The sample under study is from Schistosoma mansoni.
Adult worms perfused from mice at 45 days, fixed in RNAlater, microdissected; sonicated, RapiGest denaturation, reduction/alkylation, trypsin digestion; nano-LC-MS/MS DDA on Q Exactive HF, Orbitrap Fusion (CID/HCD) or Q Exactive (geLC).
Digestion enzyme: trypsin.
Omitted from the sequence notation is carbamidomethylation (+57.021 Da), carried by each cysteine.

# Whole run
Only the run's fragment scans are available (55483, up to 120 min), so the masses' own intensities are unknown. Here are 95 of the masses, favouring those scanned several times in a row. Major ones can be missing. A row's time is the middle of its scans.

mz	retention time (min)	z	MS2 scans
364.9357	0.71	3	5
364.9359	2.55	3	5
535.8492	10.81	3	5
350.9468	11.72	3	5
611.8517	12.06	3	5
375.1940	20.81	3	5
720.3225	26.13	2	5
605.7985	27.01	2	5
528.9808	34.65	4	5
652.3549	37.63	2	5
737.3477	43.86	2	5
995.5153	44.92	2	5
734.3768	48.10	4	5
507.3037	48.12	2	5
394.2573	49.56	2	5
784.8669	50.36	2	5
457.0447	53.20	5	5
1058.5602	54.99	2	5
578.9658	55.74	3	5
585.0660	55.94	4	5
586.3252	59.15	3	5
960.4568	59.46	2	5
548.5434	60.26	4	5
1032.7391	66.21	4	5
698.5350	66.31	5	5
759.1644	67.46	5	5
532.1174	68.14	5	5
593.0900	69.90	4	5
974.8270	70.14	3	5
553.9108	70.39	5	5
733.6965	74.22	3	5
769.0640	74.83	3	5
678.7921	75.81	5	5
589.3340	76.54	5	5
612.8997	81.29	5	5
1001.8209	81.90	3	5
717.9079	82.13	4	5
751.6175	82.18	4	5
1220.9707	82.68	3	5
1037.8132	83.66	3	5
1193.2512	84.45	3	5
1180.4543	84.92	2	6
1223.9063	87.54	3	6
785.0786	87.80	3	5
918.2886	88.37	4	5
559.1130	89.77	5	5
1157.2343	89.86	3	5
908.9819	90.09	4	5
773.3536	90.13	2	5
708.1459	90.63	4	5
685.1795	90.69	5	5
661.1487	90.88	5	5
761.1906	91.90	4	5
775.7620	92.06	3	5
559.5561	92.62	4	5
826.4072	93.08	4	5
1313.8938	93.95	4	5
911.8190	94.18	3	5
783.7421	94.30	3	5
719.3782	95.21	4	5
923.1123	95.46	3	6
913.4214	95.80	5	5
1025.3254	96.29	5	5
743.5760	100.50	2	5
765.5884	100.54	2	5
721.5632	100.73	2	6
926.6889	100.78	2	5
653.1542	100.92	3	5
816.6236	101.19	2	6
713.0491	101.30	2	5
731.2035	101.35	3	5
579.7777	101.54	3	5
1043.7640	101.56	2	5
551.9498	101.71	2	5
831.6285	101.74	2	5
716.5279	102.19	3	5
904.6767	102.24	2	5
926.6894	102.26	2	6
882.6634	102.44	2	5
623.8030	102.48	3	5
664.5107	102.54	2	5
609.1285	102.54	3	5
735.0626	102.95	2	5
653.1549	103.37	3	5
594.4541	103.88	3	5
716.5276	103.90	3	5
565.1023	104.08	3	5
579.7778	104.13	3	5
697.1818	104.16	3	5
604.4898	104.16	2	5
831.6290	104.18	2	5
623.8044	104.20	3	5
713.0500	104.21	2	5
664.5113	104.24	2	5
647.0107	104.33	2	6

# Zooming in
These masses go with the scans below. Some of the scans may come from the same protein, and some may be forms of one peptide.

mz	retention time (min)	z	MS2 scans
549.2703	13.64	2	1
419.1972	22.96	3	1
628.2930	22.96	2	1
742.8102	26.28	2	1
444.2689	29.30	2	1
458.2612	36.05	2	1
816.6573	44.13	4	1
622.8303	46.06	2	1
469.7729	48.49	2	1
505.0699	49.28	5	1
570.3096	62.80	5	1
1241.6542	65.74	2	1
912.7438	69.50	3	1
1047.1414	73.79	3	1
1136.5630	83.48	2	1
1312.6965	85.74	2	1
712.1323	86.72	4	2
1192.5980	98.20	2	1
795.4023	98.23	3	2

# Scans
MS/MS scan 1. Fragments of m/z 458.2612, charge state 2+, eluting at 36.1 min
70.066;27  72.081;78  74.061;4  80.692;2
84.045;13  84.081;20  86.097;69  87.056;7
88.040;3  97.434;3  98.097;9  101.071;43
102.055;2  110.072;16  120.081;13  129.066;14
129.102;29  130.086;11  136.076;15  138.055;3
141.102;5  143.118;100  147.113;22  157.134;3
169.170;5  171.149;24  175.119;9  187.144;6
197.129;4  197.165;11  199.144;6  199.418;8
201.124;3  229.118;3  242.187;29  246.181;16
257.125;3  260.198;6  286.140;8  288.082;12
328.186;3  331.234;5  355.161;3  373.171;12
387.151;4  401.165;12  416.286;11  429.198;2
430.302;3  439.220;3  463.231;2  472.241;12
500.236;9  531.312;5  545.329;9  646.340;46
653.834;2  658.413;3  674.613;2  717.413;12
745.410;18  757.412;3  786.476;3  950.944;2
Hits:
1. QEIDAVLK (confidence 98%)
Source protein: Putative transient receptor potential cation channel,subfamily m, member (A0A5K4FCC0)
Explained peaks: imm. V (72.081); imm. L/I (86.097); a1 (101.071); y2-H2O (242.187); y1-H2O (129.102); y1 (147.113); imm. K-NH3 (84.081); imm. E-H2O (84.045); y1-NH3 (130.086); y5 (545.329); internal DAV (286.140); y2 (260.198); y4 (430.302); y6 (658.413); imm. D (88.040); imm. E (102.055); internal EIDA (429.198)

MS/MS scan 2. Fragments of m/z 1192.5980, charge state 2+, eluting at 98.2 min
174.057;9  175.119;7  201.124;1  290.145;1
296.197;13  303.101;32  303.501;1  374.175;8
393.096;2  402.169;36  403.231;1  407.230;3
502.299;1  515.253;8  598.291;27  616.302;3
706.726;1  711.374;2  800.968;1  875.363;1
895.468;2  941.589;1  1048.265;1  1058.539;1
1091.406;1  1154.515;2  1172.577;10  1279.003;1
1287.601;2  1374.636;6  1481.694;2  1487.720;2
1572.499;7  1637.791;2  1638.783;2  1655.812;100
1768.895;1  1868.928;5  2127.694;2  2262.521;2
Hits:
1. (+42.01)-MEVITIPALSDNYMYVVIDR (confidence 99%)
Source protein: hydroxyacylglutathione hydrolase (G4VRK1)
Explained peaks: y14 (1655.812); b3 (402.169); b2 (303.101); b5-H2O (598.291); y9 (1172.577); b1 (174.057); a3 (374.175); b4 (515.253); y1 (175.119); y11 (1374.636); b5 (616.302); b6-H2O (711.374); y14-NH3 (1638.783); y12 (1487.720); y10 (1287.601); y7 (895.468); y14-H2O (1637.791); y15 (1768.895); y8 (1058.539); internal LS (201.124); y2 (290.145); y4 (502.299); y3 (403.231)

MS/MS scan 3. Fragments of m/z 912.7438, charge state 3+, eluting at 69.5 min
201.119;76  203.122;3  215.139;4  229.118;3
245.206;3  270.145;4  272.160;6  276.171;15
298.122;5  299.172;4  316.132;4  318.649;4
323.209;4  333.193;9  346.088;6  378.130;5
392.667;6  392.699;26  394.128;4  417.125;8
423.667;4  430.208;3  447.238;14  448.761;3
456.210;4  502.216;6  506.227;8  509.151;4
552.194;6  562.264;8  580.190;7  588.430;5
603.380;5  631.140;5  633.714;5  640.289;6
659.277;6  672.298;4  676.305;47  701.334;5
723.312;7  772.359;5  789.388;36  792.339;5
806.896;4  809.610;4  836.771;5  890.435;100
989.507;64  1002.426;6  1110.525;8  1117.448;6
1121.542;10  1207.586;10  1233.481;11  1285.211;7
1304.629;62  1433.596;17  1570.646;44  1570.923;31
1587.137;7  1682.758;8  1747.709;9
Hits:
1. SIADDDYFKFDDPSMVTLNDNWK (confidence 99%)
Source protein: SHSP domain-containing protein (A0A3Q0KMU8)
Explained peaks: y7 (890.435); y8 (989.507); y11 (1304.629); y5 (676.305); y6 (789.388); internal FK (276.171); y3 (447.238); y10 (1207.586); b15 (1747.709); y2 (333.193); y4 (562.264); internal ADDD (417.125); internal KFDD (506.227); b3 (272.160); b5 (502.216); internal DDD (346.088); b11^2 (659.277); y6-NH3 (772.359); y12-H2O^2 (701.334); internal PSM-H2O (298.122); internal FDD (378.130); internal DDDY (509.151); internal PSM (316.132); internal TL (215.139); internal DDY (394.128); y3-NH3 (430.208)

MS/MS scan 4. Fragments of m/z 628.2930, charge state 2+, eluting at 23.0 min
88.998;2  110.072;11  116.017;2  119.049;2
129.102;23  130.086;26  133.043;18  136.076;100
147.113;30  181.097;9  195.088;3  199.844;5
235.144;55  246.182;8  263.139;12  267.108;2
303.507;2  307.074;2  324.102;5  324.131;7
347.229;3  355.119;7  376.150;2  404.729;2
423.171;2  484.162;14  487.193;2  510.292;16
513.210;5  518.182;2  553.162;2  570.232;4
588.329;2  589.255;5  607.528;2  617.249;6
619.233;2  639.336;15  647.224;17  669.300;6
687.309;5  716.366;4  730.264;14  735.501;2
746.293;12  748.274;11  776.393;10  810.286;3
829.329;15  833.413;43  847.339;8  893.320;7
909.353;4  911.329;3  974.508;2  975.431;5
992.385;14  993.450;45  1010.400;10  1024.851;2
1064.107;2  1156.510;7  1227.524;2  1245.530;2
Hits:
1. VYCGHEYTVK (confidence 99%)
Source protein: hydroxyacylglutathione hydrolase (G4VRK1)
Explained peaks: imm. Y (136.076); a2 (235.144); y8 (993.450); y7 (833.413); y1 (147.113); y1-NH3 (130.086); y1-H2O (129.102); imm. C(cam) (133.043); y4 (510.292); y5 (639.336); b8-H2O (992.385); internal CGHE (484.162); b2 (263.139); b6 (746.293); imm. H (110.072); b8 (1010.400); y6 (776.393); y2 (246.182); y9 (1156.510); internal CGH (355.119); internal GHE (324.131); b5 (617.249); a5 (589.255); y8-H2O (975.431); internal YC (324.102); b7 (909.353); y3 (347.229); internal GH (195.088); internal GHEY (487.193); b3 (423.171); internal HE (267.108); internal YCGH (518.182)

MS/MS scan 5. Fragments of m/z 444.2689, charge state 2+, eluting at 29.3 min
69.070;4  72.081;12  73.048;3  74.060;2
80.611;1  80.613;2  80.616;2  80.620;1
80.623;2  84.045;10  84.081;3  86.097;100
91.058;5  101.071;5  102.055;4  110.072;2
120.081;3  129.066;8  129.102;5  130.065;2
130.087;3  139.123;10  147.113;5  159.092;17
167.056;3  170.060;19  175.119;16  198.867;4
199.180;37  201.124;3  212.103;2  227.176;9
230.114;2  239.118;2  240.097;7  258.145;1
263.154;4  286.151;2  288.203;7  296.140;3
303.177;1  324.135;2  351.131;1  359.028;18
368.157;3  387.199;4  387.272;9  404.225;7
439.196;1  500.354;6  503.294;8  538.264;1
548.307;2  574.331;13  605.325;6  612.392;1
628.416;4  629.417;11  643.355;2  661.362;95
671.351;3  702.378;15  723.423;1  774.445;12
Hits:
1. ILSAVTQR (confidence 99%)
Source protein: hydroxyacylglutathione hydrolase (G4VRK1)
Explained peaks: imm. L/I (86.097); y6 (661.362); a2 (199.180); y1 (175.119); y5 (574.331); y7 (774.445); imm. V (72.081); imm. Q-NH3 (84.045); b2 (227.176); y4 (503.294); y3 (404.225); imm. Q (101.071); y3-NH3 (387.199); internal LS (201.124); imm. T (74.060); internal TQ-H2O (212.103); y6-H2O (643.355); internal TQ (230.114); y2-NH3 (286.151); y2 (303.177); internal SAV (258.145)

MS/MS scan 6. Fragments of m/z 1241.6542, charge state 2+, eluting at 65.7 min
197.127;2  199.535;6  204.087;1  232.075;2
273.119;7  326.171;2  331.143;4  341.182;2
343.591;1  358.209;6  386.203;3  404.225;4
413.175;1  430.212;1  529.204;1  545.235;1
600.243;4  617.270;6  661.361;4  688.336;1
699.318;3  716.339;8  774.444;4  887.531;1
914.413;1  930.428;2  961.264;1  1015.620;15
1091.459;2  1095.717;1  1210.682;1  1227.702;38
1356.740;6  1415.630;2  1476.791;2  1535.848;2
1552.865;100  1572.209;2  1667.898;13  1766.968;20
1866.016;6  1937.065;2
Relative to scan 5, the neutral mass is about 1594.77 Da heavier. Shared peaks include that scan's y3, y6 and y7.
Hits:
1. ASNICAVVDPVEPDKILSAVTQR (confidence 99%)
Source protein: hydroxyacylglutathione hydrolase (G4VRK1)
Explained peaks: y14 (1552.865); y11 (1227.702); y16 (1766.968); y9 (1015.620); y15 (1667.898); b7 (716.339); b3 (273.119); y12 (1356.740); y17 (1866.016); b6 (617.270); a4 (358.209); y7 (774.444); internal CAV (331.143); b6-NH3 (600.243); y6 (661.361); y3 (404.225); b4 (386.203); b7-NH3 (699.318); y18 (1937.065); internal CA (232.075); internal PV (197.127); b9 (930.428); y14-NH3 (1535.848); internal PDK (341.182); internal PVE (326.171); y11-NH3 (1210.682); b5-NH3 (529.204); y8 (887.531); internal CAVV (430.212)

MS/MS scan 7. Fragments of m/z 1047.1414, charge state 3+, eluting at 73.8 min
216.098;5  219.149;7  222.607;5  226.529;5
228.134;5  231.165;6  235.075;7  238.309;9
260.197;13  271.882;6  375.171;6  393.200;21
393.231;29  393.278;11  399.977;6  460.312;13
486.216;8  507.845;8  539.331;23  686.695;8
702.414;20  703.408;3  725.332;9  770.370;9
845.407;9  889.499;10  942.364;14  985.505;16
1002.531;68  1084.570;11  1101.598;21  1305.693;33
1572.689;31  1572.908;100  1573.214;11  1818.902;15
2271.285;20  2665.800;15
Hits:
1. VFGDNM(+15.99)DFTNDTSM(+15.99)LNGFVNWNQTVIK (confidence 90%)
Source protein: Sulfotransfer_1 domain-containing protein (A0A5K4FC95)
Explained peaks: y8 (1002.531); y11 (1305.693); y9 (1101.598); y6 (702.414); y8-NH3 (985.505); b8 (942.364); y4 (460.312); y2 (260.197); y9-NH3 (1084.570); a2 (219.149); internal M(+15.99)LN (375.171)

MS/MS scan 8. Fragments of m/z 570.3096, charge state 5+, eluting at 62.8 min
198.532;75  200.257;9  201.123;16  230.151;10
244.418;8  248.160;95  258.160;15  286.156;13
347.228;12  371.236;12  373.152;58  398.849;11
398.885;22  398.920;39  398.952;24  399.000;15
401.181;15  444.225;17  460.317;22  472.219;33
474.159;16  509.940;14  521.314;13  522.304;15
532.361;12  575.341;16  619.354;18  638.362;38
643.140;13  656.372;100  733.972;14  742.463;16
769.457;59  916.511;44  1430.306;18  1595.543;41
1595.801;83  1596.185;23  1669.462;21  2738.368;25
Hits:
1. GLRLESILTTHHHLDHAGGNLDLVTK (confidence 90%)
Source protein: hydroxyacylglutathione hydrolase (G4VRK1)
Explained peaks: b6 (656.372); y2 (248.160); b7 (769.457); y9 (916.511); b6-H2O (638.362); y4 (460.317); y5 (575.341); y3 (347.228); y2-H2O (230.151)

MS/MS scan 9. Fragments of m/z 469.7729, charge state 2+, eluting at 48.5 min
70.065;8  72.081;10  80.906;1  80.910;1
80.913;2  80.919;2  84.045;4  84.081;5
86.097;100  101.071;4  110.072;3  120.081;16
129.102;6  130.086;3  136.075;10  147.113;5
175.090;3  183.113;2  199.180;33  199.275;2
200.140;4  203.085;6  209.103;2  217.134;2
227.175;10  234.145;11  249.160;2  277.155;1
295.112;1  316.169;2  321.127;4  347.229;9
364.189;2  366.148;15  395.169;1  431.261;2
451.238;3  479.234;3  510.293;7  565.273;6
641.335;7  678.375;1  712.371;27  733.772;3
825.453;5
Hits:
1. LLAMYLSK (confidence 99%)
Source protein: Coatomer subunit epsilon (G4VG55)
Explained peaks: imm. L/I (86.097); a2 (199.180); y6 (712.371); internal AMY (366.148); y2 (234.145); b2 (227.175); imm. Y (136.075); y3 (347.229); y5 (641.335); y4 (510.293); internal AM (203.085); y1-H2O (129.102); y1 (147.113); y7 (825.453); imm. K-NH3 (84.081); y1-NH3 (130.086); internal AM-CO (175.090); internal LAMY (479.234); internal YL-CO (249.160); internal LAM (316.169); internal YLS (364.189); internal MY (295.112); internal YL (277.155)

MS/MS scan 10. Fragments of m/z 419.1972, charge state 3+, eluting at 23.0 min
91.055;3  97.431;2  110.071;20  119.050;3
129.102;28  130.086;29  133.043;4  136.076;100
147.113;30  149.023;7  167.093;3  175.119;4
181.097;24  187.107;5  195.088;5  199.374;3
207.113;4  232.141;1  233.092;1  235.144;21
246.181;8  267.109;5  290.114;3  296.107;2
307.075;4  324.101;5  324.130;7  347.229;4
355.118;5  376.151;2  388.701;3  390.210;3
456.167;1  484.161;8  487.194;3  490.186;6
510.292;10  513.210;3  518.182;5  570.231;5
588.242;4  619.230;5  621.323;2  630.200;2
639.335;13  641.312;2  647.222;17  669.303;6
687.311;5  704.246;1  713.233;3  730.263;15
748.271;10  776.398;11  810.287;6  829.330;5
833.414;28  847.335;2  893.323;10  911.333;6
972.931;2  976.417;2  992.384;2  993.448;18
The same neutral mass as scan 4, in a different charge state and at about the same time. Shared peaks include that scan's y1, y2, y3, y4, y5, y6, y7 and y8.
Hits:
1. VYCGHEYTVK (confidence 99%)
Source protein: hydroxyacylglutathione hydrolase (G4VRK1)
Explained peaks: imm. Y (136.076); y1 (147.113); y1-NH3 (130.086); y7 (833.414); y1-H2O (129.102); a2 (235.144); imm. H (110.071); y8 (993.448); y5 (639.335); y6 (776.398); y4 (510.292); y2 (246.181); internal CGHE (484.161); internal GHE (324.130); internal CGH (355.118); internal YCGH (518.182); internal YC (324.101); internal GH (195.088); internal HE (267.109); y3 (347.229); imm. C(cam) (133.043); y6^2 (388.701); internal GHEY (487.194); internal GH-CO (167.093); y8-NH3 (976.417); internal YC-CO (296.107); y5-H2O (621.323)

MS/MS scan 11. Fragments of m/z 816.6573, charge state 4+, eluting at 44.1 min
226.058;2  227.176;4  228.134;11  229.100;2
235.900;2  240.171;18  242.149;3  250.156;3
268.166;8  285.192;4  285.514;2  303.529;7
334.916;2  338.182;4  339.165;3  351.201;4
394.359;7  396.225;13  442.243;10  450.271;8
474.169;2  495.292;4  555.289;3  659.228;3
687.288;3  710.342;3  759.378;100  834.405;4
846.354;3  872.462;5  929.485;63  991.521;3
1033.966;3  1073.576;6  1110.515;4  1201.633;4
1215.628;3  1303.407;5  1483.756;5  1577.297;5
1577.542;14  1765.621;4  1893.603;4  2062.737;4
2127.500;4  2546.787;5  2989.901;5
Hits: none found

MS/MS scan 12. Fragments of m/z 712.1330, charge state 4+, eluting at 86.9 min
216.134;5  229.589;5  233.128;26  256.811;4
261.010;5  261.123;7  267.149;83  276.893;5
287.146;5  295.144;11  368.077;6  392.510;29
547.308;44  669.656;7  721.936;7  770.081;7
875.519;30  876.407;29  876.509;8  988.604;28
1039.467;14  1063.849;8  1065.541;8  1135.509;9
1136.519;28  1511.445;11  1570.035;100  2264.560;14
Hits:
1. FFEGTAEQM(+15.99)FKALIEVLSKLPTTTK (confidence 60%)
Source protein: hydroxyacylglutathione hydrolase (G4VRK1), if the peptide is right
Explained peaks: a2 (267.149); y5 (547.308); y8 (875.519); y9 (988.604); b2 (295.144)

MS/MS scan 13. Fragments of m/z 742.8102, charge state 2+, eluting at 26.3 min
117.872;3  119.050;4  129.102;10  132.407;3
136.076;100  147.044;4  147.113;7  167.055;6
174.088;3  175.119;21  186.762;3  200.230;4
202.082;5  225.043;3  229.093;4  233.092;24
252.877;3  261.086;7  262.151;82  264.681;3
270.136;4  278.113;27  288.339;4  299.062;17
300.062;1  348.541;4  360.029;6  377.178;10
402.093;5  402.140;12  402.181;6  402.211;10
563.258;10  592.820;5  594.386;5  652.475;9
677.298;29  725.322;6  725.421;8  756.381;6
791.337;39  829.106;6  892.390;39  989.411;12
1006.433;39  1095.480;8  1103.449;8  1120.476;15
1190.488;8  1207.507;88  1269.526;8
Hits:
1. YNSNNTNNWDSR (confidence 99%)
Source protein: SHSP domain-containing protein (A0A3Q0KMU8)
Explained peaks: imm. Y (136.076); y10 (1207.507); y2 (262.151); y8 (1006.433); y6 (791.337); y7 (892.390); y5 (677.298); b2 (278.113); y1 (175.119); y9 (1120.476); y8-NH3 (989.411); y4 (563.258); y3 (377.178); y9-NH3 (1103.449); y10-NH3 (1190.488); b2-NH3 (261.086); internal NS (202.082); internal NN (229.093); internal NS-CO (174.088)

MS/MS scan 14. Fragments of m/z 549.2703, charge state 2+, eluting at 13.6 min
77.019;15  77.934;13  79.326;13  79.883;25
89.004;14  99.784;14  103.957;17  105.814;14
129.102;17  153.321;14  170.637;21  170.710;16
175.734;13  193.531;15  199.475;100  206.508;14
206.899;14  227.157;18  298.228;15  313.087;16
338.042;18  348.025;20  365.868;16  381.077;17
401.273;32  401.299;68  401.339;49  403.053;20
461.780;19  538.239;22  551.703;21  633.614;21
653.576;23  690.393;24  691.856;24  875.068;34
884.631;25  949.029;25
Hits: not identified

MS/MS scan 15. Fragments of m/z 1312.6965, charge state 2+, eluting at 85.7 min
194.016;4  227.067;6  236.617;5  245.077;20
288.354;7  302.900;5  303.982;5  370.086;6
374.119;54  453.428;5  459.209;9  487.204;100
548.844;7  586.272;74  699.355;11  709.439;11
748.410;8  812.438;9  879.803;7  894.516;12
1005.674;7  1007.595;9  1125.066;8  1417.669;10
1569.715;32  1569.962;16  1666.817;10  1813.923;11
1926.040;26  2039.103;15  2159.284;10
Hits:
1. (+42.01)-SDELVLLDAQCAFILGQHQLALK (confidence 90%)
Source protein: Coatomer subunit epsilon (G4VG55)
Explained peaks: b4 (487.204); b5 (586.272); b3 (374.119); y17 (1926.040); b2 (245.077); y18 (2039.103); y8 (894.516); b6 (699.355); y6 (709.439); y9 (1007.595); a4 (459.209); b7 (812.438); b2-H2O (227.067)

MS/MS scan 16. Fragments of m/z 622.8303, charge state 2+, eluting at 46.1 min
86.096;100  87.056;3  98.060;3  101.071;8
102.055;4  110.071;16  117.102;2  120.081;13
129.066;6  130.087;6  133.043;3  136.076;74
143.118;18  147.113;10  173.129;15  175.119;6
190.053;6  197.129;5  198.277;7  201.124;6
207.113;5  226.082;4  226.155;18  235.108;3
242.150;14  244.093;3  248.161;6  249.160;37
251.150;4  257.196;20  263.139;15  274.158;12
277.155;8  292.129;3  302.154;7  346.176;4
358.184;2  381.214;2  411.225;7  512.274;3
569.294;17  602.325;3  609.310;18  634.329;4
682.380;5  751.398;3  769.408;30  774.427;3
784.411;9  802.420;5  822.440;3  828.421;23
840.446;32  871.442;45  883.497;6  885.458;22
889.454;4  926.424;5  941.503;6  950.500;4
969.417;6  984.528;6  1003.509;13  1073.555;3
Hits:
1. GALYASIGTYTK (confidence 99%)
Source protein: S1 motif domain-containing protein (G4LYW7)
Explained peaks: imm. L/I (86.096); imm. Y (136.076); internal LY-CO (249.160); y8 (840.446); y7 (769.408); y5 (569.294); internal SI-CO (173.129); b3 (242.150); y9 (1003.509); y1 (147.113); a2 (101.071); internal LY (277.155); y3 (411.225); y1-NH3 (130.087); internal SI (201.124); y2 (248.161); b2 (129.066); y6 (682.380); internal YA-CO (207.113); y8-H2O (822.440); internal YA (235.108); y7-H2O (751.398); y4 (512.274)

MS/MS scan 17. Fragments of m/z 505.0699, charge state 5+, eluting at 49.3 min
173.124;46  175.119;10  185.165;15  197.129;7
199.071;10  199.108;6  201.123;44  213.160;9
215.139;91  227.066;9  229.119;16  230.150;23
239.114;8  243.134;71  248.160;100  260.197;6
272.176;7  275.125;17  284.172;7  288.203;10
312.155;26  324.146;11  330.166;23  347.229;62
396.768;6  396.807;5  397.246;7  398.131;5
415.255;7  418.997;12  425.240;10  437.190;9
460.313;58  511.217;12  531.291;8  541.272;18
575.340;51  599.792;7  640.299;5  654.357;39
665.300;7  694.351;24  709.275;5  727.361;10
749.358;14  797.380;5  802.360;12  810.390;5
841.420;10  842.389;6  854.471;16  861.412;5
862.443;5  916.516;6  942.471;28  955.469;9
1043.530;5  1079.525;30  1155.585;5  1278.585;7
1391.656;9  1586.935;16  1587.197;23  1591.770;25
Against scan 8, this peptide measures about 326.20 Da lighter. Shared peaks include that scan's y2, y3, y4, y5 and y9. Shifted by that mass: scan 8's b6 to 330.166 (b3 here).
Hits:
1. LESILTTHHHLDHAGGNLDLVTK (confidence 90%)
Source protein: hydroxyacylglutathione hydrolase (G4VRK1)
Explained peaks: y2 (248.160); a2 (215.139); b2 (243.134); y3 (347.229); y4 (460.313); y5 (575.340); internal SI (201.123); b3-H2O (312.155); y2-H2O (230.150); b3 (330.166); internal HH (275.125); internal LD (229.119); internal LV-CO (185.165); b4-H2O (425.240); internal LV (213.160); internal TH (239.114); internal SILT (415.255); y9 (916.516)

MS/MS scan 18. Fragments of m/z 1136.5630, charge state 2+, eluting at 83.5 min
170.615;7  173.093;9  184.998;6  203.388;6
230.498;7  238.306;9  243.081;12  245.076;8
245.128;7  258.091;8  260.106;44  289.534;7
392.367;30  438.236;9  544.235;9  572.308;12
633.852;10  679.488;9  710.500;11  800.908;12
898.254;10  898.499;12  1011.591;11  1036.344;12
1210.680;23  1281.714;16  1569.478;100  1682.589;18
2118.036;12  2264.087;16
Hits:
1. MQTADEDSLAAQLAAALYYVK (confidence 90%)
Source protein: Coatomer subunit epsilon (G4VG55)
Explained peaks: b2 (260.106); y11 (1210.680); y12 (1281.714); y4 (572.308); b2-NH3 (243.081); y8 (898.499); y9 (1011.591)

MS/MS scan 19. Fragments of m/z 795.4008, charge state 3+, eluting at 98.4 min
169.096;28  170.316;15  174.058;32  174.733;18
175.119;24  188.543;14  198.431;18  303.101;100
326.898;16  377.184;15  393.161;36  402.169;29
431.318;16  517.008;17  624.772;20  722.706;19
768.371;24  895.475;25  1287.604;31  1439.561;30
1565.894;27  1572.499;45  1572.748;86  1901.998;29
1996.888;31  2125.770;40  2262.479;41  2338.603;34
Same neutral mass as scan 2, at another charge and at about the same time. Recurring here: that scan's b1, b2, b3, y1, y7 and y10.
Hits:
1. (+42.01)-MEVITIPALSDNYMYVVIDR (confidence 90%)
Source protein: hydroxyacylglutathione hydrolase (G4VRK1)
Explained peaks: b2 (303.101); b1 (174.058); y10 (1287.604); b3 (402.169); y7 (895.475); y1 (175.119)

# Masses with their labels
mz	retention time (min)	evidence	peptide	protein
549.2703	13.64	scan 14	unassigned	-
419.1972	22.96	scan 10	VYCGHEYTVK	hydroxyacylglutathione hydrolase (G4VRK1)
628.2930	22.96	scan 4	VYCGHEYTVK	hydroxyacylglutathione hydrolase (G4VRK1)
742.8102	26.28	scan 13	YNSNNTNNWDSR	SHSP domain-containing protein (A0A3Q0KMU8)
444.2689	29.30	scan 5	ILSAVTQR	hydroxyacylglutathione hydrolase (G4VRK1)
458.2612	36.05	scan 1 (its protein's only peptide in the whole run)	QEIDAVLK	Putative transient receptor potential cation channel,subfamily m, member (A0A5K4FCC0) (rests on one peptide)
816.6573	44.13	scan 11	unassigned	-
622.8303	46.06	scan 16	GALYASIGTYTK	S1 motif domain-containing protein (G4LYW7)
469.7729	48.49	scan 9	LLAMYLSK	Coatomer subunit epsilon (G4VG55)
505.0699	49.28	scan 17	LESILTTHHHLDHAGGNLDLVTK	hydroxyacylglutathione hydrolase (G4VRK1)
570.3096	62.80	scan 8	GLRLESILTTHHHLDHAGGNLDLVTK	hydroxyacylglutathione hydrolase (G4VRK1)
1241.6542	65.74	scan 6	ASNICAVVDPVEPDKILSAVTQR	hydroxyacylglutathione hydrolase (G4VRK1)
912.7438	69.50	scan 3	SIADDDYFKFDDPSMVTLNDNWK	SHSP domain-containing protein (A0A3Q0KMU8)
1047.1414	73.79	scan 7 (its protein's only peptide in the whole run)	VFGDNM(+15.99)DFTNDTSM(+15.99)LNGFVNWNQTVIK	Sulfotransfer_1 domain-containing protein (A0A5K4FC95) (rests on one peptide)
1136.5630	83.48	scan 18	MQTADEDSLAAQLAAALYYVK	Coatomer subunit epsilon (G4VG55)
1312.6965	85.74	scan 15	(+42.01)-SDELVLLDAQCAFILGQHQLALK	Coatomer subunit epsilon (G4VG55)
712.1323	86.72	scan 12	FFEGTAEQM(+15.99)FKALIEVLSKLPTTTK (uncertain)	hydroxyacylglutathione hydrolase (G4VRK1), if the peptide is right
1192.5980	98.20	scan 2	(+42.01)-MEVITIPALSDNYMYVVIDR	hydroxyacylglutathione hydrolase (G4VRK1)
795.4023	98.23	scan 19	(+42.01)-MEVITIPALSDNYMYVVIDR	hydroxyacylglutathione hydrolase (G4VRK1)

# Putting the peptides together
- Scans 2, 4, 5, 6, 8, 10, 17 and 19: 6 peptides of hydroxyacylglutathione hydrolase (G4VRK1). These scans cover residues 1-69 and 175-184 of its 261 residues. Scan 12 may belong here too.
- Scans 3 and 13: 2 peptides of SHSP domain-containing protein (A0A3Q0KMU8). These scans cover residues 18-52 of its 422 residues.
- Scans 9, 15 and 18: 3 peptides of Coatomer subunit epsilon (G4VG55). These scans cover residues 2-24, 75-82 and 160-180 of its 298 residues.